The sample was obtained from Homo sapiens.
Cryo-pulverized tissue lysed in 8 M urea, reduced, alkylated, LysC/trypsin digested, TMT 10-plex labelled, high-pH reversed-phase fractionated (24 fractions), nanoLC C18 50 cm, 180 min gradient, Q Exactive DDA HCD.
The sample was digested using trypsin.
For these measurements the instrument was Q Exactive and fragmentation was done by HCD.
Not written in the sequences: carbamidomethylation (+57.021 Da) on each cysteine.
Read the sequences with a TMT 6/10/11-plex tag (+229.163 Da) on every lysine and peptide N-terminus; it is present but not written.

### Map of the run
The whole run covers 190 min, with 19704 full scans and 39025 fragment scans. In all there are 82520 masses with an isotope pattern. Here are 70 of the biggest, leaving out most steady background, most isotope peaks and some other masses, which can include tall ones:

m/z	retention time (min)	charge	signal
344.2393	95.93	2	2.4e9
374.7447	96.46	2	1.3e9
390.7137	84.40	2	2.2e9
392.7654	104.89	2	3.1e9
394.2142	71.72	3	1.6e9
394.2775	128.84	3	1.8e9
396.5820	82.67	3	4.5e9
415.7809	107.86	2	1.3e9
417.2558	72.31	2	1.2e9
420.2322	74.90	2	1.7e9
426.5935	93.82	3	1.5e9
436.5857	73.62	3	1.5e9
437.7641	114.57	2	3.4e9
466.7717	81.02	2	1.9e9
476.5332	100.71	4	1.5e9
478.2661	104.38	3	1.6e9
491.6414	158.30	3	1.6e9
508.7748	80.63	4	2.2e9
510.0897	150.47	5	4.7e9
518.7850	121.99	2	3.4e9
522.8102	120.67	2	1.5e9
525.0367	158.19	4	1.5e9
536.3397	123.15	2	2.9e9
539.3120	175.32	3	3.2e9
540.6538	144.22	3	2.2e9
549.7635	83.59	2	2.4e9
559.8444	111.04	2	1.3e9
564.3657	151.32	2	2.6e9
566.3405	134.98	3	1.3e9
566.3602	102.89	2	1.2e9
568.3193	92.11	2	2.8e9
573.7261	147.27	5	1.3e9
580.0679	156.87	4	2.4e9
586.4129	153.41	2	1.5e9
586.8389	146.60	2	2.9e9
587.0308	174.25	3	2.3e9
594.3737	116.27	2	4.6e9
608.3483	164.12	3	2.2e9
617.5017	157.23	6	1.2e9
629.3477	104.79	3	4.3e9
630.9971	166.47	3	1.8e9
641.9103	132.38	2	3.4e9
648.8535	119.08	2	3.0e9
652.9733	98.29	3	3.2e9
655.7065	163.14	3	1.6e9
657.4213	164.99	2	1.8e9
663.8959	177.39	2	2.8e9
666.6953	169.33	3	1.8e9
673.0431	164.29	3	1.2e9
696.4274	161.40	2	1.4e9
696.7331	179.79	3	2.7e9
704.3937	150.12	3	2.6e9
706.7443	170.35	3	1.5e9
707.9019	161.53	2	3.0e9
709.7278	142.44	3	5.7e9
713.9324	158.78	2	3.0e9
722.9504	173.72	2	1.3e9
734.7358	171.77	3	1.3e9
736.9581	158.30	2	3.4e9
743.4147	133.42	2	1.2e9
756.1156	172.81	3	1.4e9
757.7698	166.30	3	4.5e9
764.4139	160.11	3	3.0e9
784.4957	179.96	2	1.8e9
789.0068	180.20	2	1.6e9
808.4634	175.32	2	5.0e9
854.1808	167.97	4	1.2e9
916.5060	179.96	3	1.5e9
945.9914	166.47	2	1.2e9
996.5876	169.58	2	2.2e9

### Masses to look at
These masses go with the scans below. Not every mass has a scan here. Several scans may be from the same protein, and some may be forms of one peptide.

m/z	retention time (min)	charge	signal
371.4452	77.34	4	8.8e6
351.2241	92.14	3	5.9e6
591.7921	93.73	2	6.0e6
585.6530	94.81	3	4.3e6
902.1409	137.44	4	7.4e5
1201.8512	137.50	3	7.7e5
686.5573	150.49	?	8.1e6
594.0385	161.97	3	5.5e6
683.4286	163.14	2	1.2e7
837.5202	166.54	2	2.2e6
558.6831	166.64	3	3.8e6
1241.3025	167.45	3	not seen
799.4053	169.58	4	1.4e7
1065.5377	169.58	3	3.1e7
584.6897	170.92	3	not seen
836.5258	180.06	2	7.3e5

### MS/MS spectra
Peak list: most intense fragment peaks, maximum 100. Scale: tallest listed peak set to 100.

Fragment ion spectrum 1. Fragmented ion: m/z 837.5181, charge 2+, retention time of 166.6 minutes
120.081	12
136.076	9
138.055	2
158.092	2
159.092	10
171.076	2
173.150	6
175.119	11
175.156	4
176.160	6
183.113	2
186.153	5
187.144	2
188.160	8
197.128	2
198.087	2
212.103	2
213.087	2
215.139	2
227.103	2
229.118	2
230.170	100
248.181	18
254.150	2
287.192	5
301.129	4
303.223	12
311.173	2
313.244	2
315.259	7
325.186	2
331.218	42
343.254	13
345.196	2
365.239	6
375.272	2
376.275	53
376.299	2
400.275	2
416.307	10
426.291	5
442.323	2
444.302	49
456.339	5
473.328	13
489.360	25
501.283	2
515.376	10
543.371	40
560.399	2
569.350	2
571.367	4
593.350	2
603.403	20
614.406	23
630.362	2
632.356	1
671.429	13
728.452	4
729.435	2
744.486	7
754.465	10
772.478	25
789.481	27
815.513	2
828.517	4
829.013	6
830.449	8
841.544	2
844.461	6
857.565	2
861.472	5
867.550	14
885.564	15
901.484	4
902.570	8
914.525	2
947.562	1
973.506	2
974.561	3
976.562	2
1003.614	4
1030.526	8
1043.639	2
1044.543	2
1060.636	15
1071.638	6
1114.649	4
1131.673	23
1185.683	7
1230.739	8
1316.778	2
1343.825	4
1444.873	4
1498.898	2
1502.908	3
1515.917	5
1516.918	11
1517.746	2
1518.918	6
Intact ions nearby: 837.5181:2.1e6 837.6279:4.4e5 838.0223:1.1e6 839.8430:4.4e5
Labelled peaks: whole tag (230.170); y(1) (376.275); b(2) (444.302); b(1) (331.218); b(3) (543.371); y(4) (789.481); b(6) (772.478); y(2) (489.360); b(4) (614.406); y(8) (1131.673); y(3) (603.403); y(7) (1060.636); b(7) (885.564); b(7)-H2O (867.550); b(5) (671.429); a(1) (303.223); a(3) (515.376); b(6)-H2O (754.465); a(2) (416.307); immonium W (159.092); y(9) (1230.739); y(5) (902.570); a(6) (744.486); b(9) (1185.683); b(8) (1071.638); precursor-NH3²⁺ (829.013); b(2)-H2O (426.291); precursor-H2O²⁺ (828.517); y(8)-NH3 (1114.649); y(10) (1343.825); y(6) (1003.614); int WN (301.129); a(8) (1043.639); int TI-CO (187.144); int TI (215.139); int TI-H2O (197.128); a(7) (857.565)
Ranked matches:
1. TLVAGTIWNLK, near certain, 99%
Source protein: HEAT repeat-containing protein 3 (HEATR3, Q7Z4Q2)

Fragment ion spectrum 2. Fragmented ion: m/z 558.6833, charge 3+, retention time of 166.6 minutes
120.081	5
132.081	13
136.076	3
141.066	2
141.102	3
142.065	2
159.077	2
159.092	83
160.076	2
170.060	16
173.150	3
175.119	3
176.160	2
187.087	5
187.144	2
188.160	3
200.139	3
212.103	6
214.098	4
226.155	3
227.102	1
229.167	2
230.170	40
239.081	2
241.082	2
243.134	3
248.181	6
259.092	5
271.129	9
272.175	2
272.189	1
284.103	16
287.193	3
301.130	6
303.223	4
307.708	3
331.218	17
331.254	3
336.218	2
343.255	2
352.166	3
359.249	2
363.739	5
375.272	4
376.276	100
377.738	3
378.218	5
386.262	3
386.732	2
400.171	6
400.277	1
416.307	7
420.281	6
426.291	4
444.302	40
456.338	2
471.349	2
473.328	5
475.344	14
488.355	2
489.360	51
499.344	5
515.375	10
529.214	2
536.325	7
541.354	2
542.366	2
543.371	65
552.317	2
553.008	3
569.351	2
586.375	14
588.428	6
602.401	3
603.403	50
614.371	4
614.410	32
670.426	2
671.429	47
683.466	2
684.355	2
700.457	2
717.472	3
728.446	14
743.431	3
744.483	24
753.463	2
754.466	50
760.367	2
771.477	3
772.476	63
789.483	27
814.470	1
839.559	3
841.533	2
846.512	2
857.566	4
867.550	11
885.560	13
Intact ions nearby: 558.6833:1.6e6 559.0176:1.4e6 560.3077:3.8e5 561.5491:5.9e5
The same neutral mass as scan 1, at another charge and at about the same time. Shared peaks include scan 1's b(4), b(5), b(6), b(7), y(1), y(2), y(3) and y(4).
Labelled peaks: y(1) (376.276); immonium W (159.092); b(3) (543.371); b(6) (772.476); y(2) (489.360); y(3) (603.403); b(6)-H2O (754.466); b(5) (671.429); whole tag (230.170); b(2) (444.302); b(4) (614.410); y(4) (789.483); a(6) (744.483); b(1) (331.218); y(3)-NH3 (586.375); b(7) (885.560); b(7)-H2O (867.550); a(3) (515.375); a(2) (416.307); int WN (301.130); a(1) (303.223); a(7) (857.566); b(2)-H2O (426.291); y(4)-H2O (771.477); precursor-NH3³⁺ (553.008); y(2)-H2O (471.349); y(4)-NH3²⁺ (386.732); int GT-H2O (141.066); y(1)-NH3 (359.249); int GT (159.077)
Ranked matches:
1. TLVAGTIWNLK, near certain, 99%
Source protein: HEAT repeat-containing protein 3 (HEATR3, Q7Z4Q2)

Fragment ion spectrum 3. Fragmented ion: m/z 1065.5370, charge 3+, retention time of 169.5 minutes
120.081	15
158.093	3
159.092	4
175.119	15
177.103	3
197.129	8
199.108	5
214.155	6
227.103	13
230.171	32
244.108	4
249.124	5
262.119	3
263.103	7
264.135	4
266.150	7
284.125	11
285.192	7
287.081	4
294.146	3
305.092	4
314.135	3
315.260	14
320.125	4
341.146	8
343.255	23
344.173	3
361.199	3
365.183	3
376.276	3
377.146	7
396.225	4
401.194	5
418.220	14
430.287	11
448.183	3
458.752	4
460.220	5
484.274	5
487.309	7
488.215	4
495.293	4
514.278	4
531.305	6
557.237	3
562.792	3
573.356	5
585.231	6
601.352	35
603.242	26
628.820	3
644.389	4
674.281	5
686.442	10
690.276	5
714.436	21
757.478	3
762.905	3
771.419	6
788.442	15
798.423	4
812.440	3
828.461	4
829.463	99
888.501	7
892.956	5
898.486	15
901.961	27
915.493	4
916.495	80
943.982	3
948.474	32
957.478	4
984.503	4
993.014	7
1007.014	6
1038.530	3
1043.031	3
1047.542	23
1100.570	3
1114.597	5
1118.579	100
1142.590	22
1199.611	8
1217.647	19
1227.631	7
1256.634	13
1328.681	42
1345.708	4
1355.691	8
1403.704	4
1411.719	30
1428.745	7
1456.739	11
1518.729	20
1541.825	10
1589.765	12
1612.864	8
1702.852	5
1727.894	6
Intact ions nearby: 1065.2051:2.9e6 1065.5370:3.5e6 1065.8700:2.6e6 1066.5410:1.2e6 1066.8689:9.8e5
Labelled peaks: y(10) (1118.579); b(6) (829.463); b(7) (916.495); y(12)-NH3 (1328.681); b(4) (601.352); y(8) (948.474); whole tag (230.171); int PEGGFD (603.242); b(1) (343.255); y(9) (1047.542); b(9) (1142.590); b(5) (714.436); b(13) (1518.729); y(11) (1217.647); y(1) (175.119); b(7)-H2O (898.486); y(7) (788.442); immonium F (120.081); y(3) (418.220); a(1) (315.260); int PE (227.103); b(11) (1256.634); b(14) (1589.765); b(2) (430.287); int PEG (284.125); y(14)-CH4SO (1541.825); a(5) (686.442); b(10) (1199.611); y(15)-CH4SO (1612.864); int PEGG (341.146); int GGFD (377.146); a(7) (888.501); int FD (263.103); y(13)-CH4SO (1428.745); b(3) (487.309); y(4) (531.305); y(7)-NH3 (771.419); y(16)-CH4SO (1727.894); a(9) (1114.597); int AIM[Oxidation]Q (460.220); a(4) (573.356); int PE-CO (199.108); y(3)-NH3 (401.194); b(15) (1702.852); y(4)-NH3 (514.278); int GW (244.108); b(12) (1403.704); y(12) (1345.708); int GFD (320.125); y(5) (644.389); int CGS (305.092); int PEGGF (488.215); immonium W (159.092); int CGS-H2O (287.081); int GGF (262.119); y(1)-NH3 (158.093); y(10)-H2O (1100.570); y(2)-NH3 (344.173); b(6)-NH3 (812.440); y(2) (361.199); int SPE (314.135)
Ranked matches:
1. ISGNLDSPEGGFDAIM[Oxidation]QVAVCGSLIGWR, near certain, 99%
Source protein: Integrin beta-1 (ITGB1, P05556)

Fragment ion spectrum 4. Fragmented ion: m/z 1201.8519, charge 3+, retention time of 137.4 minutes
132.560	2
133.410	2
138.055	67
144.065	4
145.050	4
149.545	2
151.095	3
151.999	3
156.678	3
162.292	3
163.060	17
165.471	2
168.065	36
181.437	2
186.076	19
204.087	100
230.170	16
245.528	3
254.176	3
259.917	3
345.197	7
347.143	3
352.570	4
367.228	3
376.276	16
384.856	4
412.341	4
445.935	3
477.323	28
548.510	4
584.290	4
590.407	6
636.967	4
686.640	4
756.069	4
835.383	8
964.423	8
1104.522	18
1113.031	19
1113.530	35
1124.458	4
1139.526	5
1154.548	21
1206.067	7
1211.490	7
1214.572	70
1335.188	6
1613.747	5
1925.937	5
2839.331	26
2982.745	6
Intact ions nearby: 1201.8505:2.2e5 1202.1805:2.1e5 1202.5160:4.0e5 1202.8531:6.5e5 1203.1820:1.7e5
Labelled peaks: HexNAc (204.087); Y1²⁺ (1214.572); HexNAc fragment (138.055); HexNAc-2H2O (168.065); Y0²⁺+i (1113.530); y(2) (477.323); HexNAc-H2O (186.076); Y0²⁺ (1113.031); whole tag (230.170); y(1) (376.276); b(5) (835.383); b(6) (964.423); b(8) (1211.490); b(1) (345.197); y(3) (590.407); b(7) (1124.458); HexNAc fragment (144.065)
Ranked matches:
1. DTCTQECSYFN[Glycan:HexNAc2Hex6]ITK, very likely, 90%
Source protein: Integrin beta-1 (ITGB1, P05556)

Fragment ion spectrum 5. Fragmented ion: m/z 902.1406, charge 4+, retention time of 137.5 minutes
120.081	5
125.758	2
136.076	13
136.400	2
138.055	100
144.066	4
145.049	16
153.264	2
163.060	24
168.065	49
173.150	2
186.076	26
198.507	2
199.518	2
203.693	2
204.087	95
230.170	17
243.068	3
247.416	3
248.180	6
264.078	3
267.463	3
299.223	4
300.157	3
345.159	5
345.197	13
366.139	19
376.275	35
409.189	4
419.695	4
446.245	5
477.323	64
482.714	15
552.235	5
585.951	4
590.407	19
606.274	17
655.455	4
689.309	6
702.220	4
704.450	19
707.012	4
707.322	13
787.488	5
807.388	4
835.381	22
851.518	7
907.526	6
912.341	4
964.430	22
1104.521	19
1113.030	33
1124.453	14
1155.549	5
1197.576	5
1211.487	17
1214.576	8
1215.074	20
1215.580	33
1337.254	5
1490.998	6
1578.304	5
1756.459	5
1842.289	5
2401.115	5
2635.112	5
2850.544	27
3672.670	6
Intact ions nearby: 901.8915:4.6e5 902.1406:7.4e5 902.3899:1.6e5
Labelled peaks: HexNAc fragment (138.055); HexNAc (204.087); y(2) (477.323); HexNAc-2H2O (168.065); y(1) (376.275); Y0²⁺ (1113.030); Y1²⁺+2i (1215.580); HexNAc-H2O (186.076); b(6) (964.430); b(5) (835.381); Y1²⁺+i (1215.074); y(3) (590.407); HexHexNAc (366.139); y(4) (704.450); b(8) (1211.487); whole tag (230.170); b(3) (606.274); b(7) (1124.453); b(1) (345.197); immonium Y (136.076); b(4) (707.322); Y1²⁺ (1214.576); y(5) (851.518); b(4)-H2O (689.309); immonium F (120.081); b(2) (446.245); HexNAc fragment (144.066); a(5) (807.388)
Ranked matches:
1. DTCTQECSYFN[Glycan:HexNAc2Hex6]ITK with an M+2 precursor, very likely, 90%
Source protein: Integrin beta-1 (ITGB1, P05556)

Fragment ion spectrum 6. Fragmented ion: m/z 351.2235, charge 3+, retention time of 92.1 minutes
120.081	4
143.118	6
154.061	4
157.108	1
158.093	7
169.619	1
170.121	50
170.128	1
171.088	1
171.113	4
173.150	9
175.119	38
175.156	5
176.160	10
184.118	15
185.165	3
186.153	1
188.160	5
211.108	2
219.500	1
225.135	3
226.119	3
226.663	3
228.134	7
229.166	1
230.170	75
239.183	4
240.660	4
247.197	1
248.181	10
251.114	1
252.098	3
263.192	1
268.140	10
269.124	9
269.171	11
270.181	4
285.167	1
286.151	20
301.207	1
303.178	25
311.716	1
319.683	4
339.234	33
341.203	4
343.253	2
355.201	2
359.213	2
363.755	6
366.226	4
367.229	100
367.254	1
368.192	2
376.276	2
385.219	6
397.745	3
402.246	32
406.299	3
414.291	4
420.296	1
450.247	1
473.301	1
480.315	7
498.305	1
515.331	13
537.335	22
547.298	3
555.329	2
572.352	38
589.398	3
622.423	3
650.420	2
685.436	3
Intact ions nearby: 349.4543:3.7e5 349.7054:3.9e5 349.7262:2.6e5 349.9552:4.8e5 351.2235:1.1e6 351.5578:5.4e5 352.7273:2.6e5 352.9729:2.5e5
Labelled peaks: b(1) (367.229); whole tag (230.170); y(1) (175.119); y(5) (572.352); a(1) (339.234); y(3) (402.246); y(2) (303.178); b(3) (537.335); y(2)-NH3 (286.151); b(1)²⁺ (184.118); y(4) (515.331); b(3)²⁺ (269.171); b(2) (480.315); int VQ (228.134); y(1)-NH3 (158.093); y(3)-NH3 (385.219); int LG-CO (143.118); int GLV (270.181); b(2)²⁺ (240.660); int LG (171.113); y(6) (685.436); a(4) (622.423); y(5)-NH3 (555.329); b(4) (650.420); y(1)-H2O (157.108); y(2)-H2O (285.167); y(4)-NH3 (498.305)
Ranked matches:
1. HLGLVQR, near certain, 99%
Source protein: 2-5A-dependent ribonuclease (RNASEL, Q05823)

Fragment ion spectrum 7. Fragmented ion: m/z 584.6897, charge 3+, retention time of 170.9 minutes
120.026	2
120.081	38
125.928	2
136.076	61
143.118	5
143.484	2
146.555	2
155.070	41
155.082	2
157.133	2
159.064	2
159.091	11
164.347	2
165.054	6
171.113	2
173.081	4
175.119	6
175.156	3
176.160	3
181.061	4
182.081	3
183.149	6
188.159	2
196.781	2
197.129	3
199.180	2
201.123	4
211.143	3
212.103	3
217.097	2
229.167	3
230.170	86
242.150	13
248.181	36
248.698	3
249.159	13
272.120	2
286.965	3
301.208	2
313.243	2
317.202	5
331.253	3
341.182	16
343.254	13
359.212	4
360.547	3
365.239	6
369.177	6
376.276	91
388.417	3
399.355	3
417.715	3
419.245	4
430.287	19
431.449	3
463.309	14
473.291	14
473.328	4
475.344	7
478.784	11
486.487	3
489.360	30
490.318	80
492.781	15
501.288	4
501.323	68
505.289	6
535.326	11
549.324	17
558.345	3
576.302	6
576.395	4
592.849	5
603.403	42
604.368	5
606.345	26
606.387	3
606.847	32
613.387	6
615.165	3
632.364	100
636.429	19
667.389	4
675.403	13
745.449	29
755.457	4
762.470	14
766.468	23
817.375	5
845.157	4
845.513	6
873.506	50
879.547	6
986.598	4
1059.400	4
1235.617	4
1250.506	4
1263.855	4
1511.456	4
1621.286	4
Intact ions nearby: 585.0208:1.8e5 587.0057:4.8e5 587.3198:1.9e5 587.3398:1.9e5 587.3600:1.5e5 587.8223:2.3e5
Labelled peaks: b(4) (632.364); y(1) (376.276); whole tag (230.170); y(2) (490.318); b(3) (501.323); immonium Y (136.076); b(6) (873.506); y(3) (603.403); b(5) (745.449); y(4) (766.468); b(2) (430.287); y(2)-NH3 (473.291); int LQ (242.150); a(6) (845.513); y(5) (879.547); b(1) (317.202); a(4) (604.368); a(3) (473.328); b(7) (986.598)
Ranked matches:
1. SLAMLQLYINK, near certain, 99%
Source protein: Glomulin (GLMN, Q92990)

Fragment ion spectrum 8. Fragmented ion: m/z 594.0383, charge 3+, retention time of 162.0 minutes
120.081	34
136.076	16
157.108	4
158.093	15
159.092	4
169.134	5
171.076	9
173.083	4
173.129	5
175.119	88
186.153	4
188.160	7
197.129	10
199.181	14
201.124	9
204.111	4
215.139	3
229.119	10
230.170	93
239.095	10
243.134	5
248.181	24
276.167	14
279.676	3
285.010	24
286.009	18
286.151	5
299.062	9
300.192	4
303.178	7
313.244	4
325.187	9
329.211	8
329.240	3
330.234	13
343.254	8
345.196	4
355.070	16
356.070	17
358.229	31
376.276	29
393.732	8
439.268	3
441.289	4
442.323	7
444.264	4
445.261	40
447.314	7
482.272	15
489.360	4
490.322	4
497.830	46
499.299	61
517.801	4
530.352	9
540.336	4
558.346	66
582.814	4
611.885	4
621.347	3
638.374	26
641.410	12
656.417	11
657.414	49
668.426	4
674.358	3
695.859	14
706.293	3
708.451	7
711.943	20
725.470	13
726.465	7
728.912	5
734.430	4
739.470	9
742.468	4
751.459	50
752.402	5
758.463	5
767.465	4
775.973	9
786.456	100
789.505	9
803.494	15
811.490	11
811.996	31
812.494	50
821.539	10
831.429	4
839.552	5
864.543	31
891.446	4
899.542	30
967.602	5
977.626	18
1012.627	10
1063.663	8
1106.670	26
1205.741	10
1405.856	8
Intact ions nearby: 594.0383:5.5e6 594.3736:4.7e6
Labelled peaks: b(5) (786.456); whole tag (230.170); y(1) (175.119); b(3) (558.346); y(4) (499.299); y(6)-NH3 (751.459); b(4) (657.414); y(8)²⁺ (497.830); b(2) (445.261); b(1) (358.229); y(7)-NH3 (864.543); b(6) (899.542); y(9)-NH3 (1106.670); y(5)-NH3 (638.374); y(12)²⁺ (711.943); y(8)-NH3 (977.626); y(4)-NH3 (482.272); b(12)²⁺ (803.494); y(1)-NH3 (158.093); a(1) (330.234); b(9)²⁺ (641.410); y(10)-NH3 (1205.741); int PV (197.129); int VE (229.119); b(7) (1012.627); b(11)²⁺ (739.470); int SL (201.124); a(3) (530.352); int PVQ (325.187); y(12)-NH3 (1405.856); y(2) (303.178); int PV-CO (169.134); int SL-CO (173.129); a(5) (758.463); y(2)-NH3 (286.151); int EL (243.134); int SLV (300.192); y(7)²⁺ (441.289); y(10)²⁺ (611.885); y(11)²⁺ (668.426); y(1)-H2O (157.108); b(3)-H2O (540.336); int EL-CO (215.139)
Ranked matches:
1. QSLVELLIRPVQR, near certain, 99%
Source protein: Protein ECT2 (ECT2, Q9H8V3)

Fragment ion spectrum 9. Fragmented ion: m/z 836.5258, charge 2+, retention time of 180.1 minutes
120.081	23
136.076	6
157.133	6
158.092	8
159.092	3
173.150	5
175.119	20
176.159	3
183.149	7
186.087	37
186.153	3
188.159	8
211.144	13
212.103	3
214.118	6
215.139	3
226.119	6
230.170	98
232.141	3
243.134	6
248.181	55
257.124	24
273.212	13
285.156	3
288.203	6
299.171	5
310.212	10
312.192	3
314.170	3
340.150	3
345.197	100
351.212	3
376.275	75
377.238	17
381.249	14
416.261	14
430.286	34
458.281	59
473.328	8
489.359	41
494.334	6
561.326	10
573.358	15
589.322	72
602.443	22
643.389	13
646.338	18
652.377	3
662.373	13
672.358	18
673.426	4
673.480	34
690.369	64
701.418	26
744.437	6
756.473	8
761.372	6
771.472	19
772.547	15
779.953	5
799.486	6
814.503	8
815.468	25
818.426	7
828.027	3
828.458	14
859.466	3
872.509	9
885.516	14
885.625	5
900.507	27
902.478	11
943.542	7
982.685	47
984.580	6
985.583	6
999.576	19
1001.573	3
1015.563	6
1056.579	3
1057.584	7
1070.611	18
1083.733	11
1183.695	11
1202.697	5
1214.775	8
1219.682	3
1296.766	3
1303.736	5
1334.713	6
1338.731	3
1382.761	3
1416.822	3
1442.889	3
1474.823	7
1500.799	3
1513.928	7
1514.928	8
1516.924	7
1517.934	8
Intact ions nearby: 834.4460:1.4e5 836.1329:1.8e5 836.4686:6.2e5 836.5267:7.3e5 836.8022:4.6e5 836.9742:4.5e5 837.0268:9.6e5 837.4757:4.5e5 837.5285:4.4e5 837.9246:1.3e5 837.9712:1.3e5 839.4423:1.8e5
Labelled peaks: b(1) (345.197); whole tag (230.170); y(1) (376.275); b(3) (589.322); b(4) (690.369); b(2) (458.281); y(7) (982.685); y(2) (489.359); y(4) (673.480); a(2) (430.286); b(6) (900.507); y(3) (602.443); b(7) (999.576); b(8) (1070.611); b(4)-H2O (672.358); y(5) (772.547); int PLVA (381.249); int PL (211.144); a(4) (662.373); y(8) (1083.733); b(9) (1183.695); a(3) (561.326); int PLV (310.212); a(6) (872.509); y(9) (1214.775); int PL-CO (183.149); int PLVAL (494.334); y(6) (885.625); int TPL (312.192)
Ranked matches:
1. DIMTPLVALLK, near certain, 99%
Source protein: HEAT repeat-containing protein 3 (HEATR3, Q7Z4Q2)

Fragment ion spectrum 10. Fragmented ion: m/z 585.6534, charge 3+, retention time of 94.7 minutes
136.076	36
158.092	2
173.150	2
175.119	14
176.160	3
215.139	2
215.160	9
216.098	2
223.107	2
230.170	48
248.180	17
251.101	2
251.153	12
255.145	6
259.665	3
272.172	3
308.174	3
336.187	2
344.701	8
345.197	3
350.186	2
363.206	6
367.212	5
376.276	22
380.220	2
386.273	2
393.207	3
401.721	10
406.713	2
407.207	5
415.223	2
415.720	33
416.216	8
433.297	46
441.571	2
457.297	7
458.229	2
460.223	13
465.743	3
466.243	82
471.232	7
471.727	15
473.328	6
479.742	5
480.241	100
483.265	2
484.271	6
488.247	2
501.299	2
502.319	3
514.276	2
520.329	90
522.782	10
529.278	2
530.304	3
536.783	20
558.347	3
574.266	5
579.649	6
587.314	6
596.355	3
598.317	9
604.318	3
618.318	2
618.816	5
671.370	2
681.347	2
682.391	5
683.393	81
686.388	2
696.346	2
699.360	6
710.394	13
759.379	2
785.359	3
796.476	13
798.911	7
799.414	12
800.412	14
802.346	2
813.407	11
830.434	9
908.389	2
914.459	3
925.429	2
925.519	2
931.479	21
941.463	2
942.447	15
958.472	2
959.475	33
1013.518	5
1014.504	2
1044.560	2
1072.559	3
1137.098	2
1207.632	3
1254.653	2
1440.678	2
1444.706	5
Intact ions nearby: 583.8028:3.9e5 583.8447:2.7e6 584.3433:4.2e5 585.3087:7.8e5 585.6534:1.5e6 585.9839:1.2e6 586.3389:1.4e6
Labelled peaks: b(6)²⁺ (480.241); y(3) (520.329); y(4) (683.393); whole tag (230.170); y(2) (433.297); immonium Y (136.076); b(6) (959.475); b(5)²⁺ (415.720); y(1) (376.276); a(6) (931.479); b(7)²⁺ (536.783); b(6)-NH3²⁺ (471.727); b(6)-NH3 (942.447); y(5) (796.476); b(2)²⁺ (251.153); b(5)-NH3 (813.407); b(5) (830.434); b(3)-NH3 (598.317); b(6)-H2O²⁺ (471.232); b(2)-NH3 (484.271); b(4)-NH3 (699.360); precursor-H2O³⁺ (579.649); b(5)-NH3²⁺ (407.207); b(3)²⁺ (308.174); b(7) (1072.559); y(3)-H2O (502.319); b(2) (501.299); b(8)²⁺ (618.318); b(4)-NH3²⁺ (350.186); a(7) (1044.560); b(5)-H2O²⁺ (406.713); y(6) (925.519); int NT (216.098); int YS (251.101); b(1) (386.273); int YS-CO (223.107); b(6)-H2O (941.463); y(9) (1254.653)
Ranked matches:
1. RDNTNEIYSGK, near certain, 99%
Source protein: Integrin beta-1 (ITGB1, P05556)
Likely interfering peptide: DDNPNLPR/2 at m/z 585.31, with y(1) (175.119); y(2) (272.172); b(2) (460.223); b(3) (574.266); y(5) (596.355); y(6) (710.394); b(5) (785.359)

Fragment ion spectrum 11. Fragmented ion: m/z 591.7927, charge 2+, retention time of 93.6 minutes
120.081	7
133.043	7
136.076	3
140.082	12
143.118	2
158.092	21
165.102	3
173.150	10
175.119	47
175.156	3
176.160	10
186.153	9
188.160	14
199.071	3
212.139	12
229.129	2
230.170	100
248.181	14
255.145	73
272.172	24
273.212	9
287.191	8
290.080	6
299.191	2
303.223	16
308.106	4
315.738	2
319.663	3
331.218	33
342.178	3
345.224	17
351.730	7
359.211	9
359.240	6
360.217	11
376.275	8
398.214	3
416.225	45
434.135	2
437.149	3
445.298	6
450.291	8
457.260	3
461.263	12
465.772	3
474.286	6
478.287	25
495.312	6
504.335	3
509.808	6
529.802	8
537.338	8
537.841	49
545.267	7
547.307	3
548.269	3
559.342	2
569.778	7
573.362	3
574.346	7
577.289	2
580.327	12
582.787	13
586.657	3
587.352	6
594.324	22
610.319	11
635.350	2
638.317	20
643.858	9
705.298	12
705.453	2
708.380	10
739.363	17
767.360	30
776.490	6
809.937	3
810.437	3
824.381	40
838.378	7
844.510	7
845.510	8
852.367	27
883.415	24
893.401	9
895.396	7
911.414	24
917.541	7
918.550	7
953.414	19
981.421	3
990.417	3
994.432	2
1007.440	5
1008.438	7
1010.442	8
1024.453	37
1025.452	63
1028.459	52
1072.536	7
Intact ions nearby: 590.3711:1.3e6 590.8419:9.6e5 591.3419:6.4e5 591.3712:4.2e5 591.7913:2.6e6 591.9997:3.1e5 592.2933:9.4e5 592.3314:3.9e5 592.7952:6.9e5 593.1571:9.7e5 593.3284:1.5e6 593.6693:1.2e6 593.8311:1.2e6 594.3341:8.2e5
Labelled peaks: whole tag (230.170); y(2)-NH3 (255.145); y(1) (175.119); y(4) (416.225); b(5) (824.381); b(1) (331.218); b(4) (767.360); y(7) (852.367); b(2) (478.287); a(6) (883.415); b(6) (911.414); y(2) (272.172); y(1)-NH3 (158.092); b(3) (638.317); a(4) (739.363); a(1) (303.223); precursor-H2O²⁺ (582.787); y(6) (705.298); a(3) (610.319); b(6)-H2O (893.401); a(2) (450.291); immonium C(cam) (133.043); immonium F (120.081); y(5) (545.267); int FCE (437.149); y(4)-H2O (398.214); y(3)-NH3 (342.178); int CEGS (434.135)
Ranked matches:
1. TFCEGSPR, near certain, 99%
Source protein: 2-5A-dependent ribonuclease (RNASEL, Q05823)

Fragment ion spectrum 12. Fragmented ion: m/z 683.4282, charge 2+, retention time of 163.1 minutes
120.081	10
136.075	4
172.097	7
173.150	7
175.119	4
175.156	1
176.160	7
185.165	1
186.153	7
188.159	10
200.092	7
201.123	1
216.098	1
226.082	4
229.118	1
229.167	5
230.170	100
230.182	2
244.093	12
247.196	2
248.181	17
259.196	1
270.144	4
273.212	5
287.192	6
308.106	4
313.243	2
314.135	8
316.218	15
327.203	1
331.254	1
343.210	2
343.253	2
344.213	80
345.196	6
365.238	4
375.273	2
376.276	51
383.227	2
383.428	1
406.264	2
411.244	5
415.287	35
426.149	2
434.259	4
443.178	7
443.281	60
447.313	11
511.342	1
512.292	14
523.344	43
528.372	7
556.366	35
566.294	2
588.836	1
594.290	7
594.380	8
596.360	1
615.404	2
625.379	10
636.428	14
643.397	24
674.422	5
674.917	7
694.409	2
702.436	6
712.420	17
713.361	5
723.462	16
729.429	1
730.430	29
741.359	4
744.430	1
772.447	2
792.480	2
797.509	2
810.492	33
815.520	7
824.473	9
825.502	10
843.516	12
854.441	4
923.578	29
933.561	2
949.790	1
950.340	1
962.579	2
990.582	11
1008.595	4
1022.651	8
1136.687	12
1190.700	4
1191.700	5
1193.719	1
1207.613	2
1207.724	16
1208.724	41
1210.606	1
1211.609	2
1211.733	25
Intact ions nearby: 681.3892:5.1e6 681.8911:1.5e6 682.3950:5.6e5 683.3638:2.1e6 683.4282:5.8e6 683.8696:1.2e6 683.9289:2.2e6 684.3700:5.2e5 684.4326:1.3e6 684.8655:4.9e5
Labelled peaks: whole tag (230.170); b(1) (344.213); b(2) (443.281); y(1) (376.276); y(2) (523.344); b(3) (556.366); a(2) (415.287); y(5) (810.492); y(6) (923.578); b(5) (730.430); b(4) (643.397); b(5)-H2O (712.420); y(4) (723.462); a(1) (316.218); y(3) (636.428); b(6) (843.516); b(7) (990.582); b(6)-H2O (825.502); immonium F (120.081); y(7) (1022.651); a(6) (815.520); a(3) (528.372); precursor-NH3²⁺ (674.917); a(5) (702.436); precursor-H2O²⁺ (674.422); a(4) (615.404); y(5)-H2O (792.480); int LS (201.123)
Ranked matches:
1. NVLSSIFK, near certain, 99%
Source protein: 2-5A-dependent ribonuclease (RNASEL, Q05823)

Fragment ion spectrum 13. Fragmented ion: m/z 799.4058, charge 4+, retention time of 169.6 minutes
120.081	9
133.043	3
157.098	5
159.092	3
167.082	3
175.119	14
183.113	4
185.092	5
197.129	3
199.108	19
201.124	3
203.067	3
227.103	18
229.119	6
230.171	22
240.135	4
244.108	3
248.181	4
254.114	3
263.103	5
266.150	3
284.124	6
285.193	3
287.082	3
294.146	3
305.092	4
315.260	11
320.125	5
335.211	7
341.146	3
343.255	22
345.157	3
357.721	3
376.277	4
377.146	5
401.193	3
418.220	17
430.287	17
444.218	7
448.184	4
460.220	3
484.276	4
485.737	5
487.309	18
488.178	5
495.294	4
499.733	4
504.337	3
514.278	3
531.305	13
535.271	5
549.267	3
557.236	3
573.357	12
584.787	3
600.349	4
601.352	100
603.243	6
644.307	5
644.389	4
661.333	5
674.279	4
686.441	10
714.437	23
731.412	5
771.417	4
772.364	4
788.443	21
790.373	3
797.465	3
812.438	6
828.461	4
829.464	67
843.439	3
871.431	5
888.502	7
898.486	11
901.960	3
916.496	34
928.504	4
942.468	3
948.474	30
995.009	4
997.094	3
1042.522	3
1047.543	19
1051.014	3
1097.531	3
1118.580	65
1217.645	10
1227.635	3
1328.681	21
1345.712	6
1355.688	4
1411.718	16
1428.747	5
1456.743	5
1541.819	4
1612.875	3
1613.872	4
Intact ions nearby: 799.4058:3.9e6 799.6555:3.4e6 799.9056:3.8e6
Same neutral mass as scan 3, at another charge and at about the same time. Recurring here: scan 3's y(4), y(5), y(7), y(8), y(9), y(10), y(11) and y(12).
Labelled peaks: b(4) (601.352); b(6) (829.464); y(10) (1118.580); b(7) (916.496); y(8) (948.474); b(5) (714.437); b(1) (343.255); whole tag (230.171); y(12)-NH3 (1328.681); y(7) (788.443); y(9) (1047.543); int PE-CO (199.108); int PE (227.103); b(3) (487.309); y(3) (418.220); b(2) (430.287); y(1) (175.119); y(4) (531.305); a(4) (573.357); b(7)-H2O (898.486); a(1) (315.260); a(5) (686.441); y(11) (1217.645); immonium F (120.081); a(7) (888.502); int PEGGFD (603.243); int LD (229.119); int PEG (284.124); y(12) (1345.712); b(6)-NH3 (812.438); int SP (185.092); int GGFD (377.146); y(13)-CH4SO (1428.747); int FD (263.103); int GFD (320.125); int SP-CO (157.098); y(5) (644.389); y(14)-CH4SO (1541.819); int SL-H2O (183.113); y(7)-NH3 (771.417); int CGS (305.092); y(15)-CH4SO+i (1613.872); y(15)-CH4SO (1612.875); int GW (244.108); int AIM[Oxidation]Q (460.220); y(3)-NH3 (401.193); immonium W (159.092); int CGS-H2O (287.082); y(4)-NH3 (514.278); int DS (203.067); immonium C(cam) (133.043); int SP-H2O (167.082); int PEGG (341.146); int SL (201.124)
Ranked matches:
1. ISGNLDSPEGGFDAIM[Oxidation]QVAVCGSLIGWR, very likely, 90%
Source protein: Integrin beta-1 (ITGB1, P05556)

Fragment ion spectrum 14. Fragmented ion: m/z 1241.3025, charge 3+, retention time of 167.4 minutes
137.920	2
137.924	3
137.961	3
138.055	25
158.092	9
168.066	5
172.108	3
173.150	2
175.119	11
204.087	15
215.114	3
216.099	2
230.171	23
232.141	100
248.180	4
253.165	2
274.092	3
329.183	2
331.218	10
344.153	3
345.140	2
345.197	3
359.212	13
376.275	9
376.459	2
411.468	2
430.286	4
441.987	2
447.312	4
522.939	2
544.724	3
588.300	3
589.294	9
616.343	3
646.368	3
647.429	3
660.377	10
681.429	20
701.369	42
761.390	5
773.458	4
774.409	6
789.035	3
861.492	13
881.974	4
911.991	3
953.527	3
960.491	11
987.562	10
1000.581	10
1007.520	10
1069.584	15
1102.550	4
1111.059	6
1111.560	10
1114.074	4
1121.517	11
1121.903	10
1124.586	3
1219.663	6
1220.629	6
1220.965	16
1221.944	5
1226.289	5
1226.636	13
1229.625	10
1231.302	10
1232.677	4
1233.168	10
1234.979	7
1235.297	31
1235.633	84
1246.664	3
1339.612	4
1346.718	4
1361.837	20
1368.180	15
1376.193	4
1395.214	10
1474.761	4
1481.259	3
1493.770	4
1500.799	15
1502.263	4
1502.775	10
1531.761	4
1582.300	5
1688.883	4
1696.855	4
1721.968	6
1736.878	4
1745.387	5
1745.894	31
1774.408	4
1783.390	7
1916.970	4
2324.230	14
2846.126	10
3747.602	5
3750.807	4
Labelled peaks: y(2) (232.141); precursor-NH3³⁺+i (1235.633); b(4) (701.369); precursor-NH3³⁺ (1235.297); b(30)²⁺+i (1745.894); whole tag (230.171); y(15) (1500.799); b(1) (359.212); y(1) (175.119); b(14)²⁺ (960.491); b(8)-NH3 (1229.625); y(28)-NH3²⁺+i (1502.775); a(1) (331.218); y(10) (1000.581); b(17)²⁺+i (1111.560); y(1)-NH3 (158.092); precursor-H2O³⁺ (1234.979); b(17)²⁺ (1111.059); y(8) (774.409); b(30)²⁺ (1745.387); y(28)-NH3²⁺ (1502.263); y(26)²⁺ (1376.193); y(22)²⁺ (1114.074); y(19) (1916.970); b(17)-NH3²⁺ (1102.550); b(30)-NH3²⁺ (1736.878); b(6)-NH3 (953.527); b(8) (1246.664); y(6) (616.343); y(2)-NH3 (215.114); int SQE (345.140); int ISAG (329.183); int SAG (216.099)
Ranked matches:
1. ELNDIRFEFTPGRDTAEGVSQELISAGLVDGR with an M+1 precursor, long shot, 35%
Source protein: Serine/threonine-protein kinase OSR1 (OXSR1, O95747), if the peptide is right

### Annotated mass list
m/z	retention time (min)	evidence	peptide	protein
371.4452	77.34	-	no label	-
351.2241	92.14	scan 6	HLGLVQR	RNASEL
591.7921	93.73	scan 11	TFCEGSPR	RNASEL
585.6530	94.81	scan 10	RDNTNEIYSGK	ITGB1
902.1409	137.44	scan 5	DTCTQECSYFN[Glycan:HexNAc2Hex6]ITK with an M+2 precursor	ITGB1
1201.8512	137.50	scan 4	DTCTQECSYFN[Glycan:HexNAc2Hex6]ITK	ITGB1
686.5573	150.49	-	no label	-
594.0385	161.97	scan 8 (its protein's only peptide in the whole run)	QSLVELLIRPVQR	ECT2 (rests on one peptide)
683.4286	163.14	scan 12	NVLSSIFK	RNASEL
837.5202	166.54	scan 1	TLVAGTIWNLK	HEATR3
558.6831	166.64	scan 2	TLVAGTIWNLK	HEATR3
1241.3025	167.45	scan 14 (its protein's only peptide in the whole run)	ELNDIRFEFTPGRDTAEGVSQELISAGLVDGR with an M+1 precursor (only a guess)	OXSR1, if the peptide is right (rests on one peptide)
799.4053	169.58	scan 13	ISGNLDSPEGGFDAIM[Oxidation]QVAVCGSLIGWR	ITGB1
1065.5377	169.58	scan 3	ISGNLDSPEGGFDAIM[Oxidation]QVAVCGSLIGWR	ITGB1
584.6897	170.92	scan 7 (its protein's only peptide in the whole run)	SLAMLQLYINK	GLMN (rests on one peptide)
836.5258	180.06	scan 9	DIMTPLVALLK	HEATR3

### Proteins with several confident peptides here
- Scans 1, 2 and 9: 2 peptides of HEAT repeat-containing protein 3 (HEATR3, Q7Z4Q2). These scans cover residues 122-132 and 251-261 of its 680 residues.
- Scans 3, 4, 5, 10 and 13: 3 peptides of Integrin beta-1 (ITGB1, P05556). These scans cover residues 241-268, 541-551 and 659-672 of its 798 residues.
- Scans 6, 11 and 12: 3 peptides of 2-5A-dependent ribonuclease (RNASEL, Q05823). These scans cover residues 251-257, 393-400 and 463-470 of its 741 residues.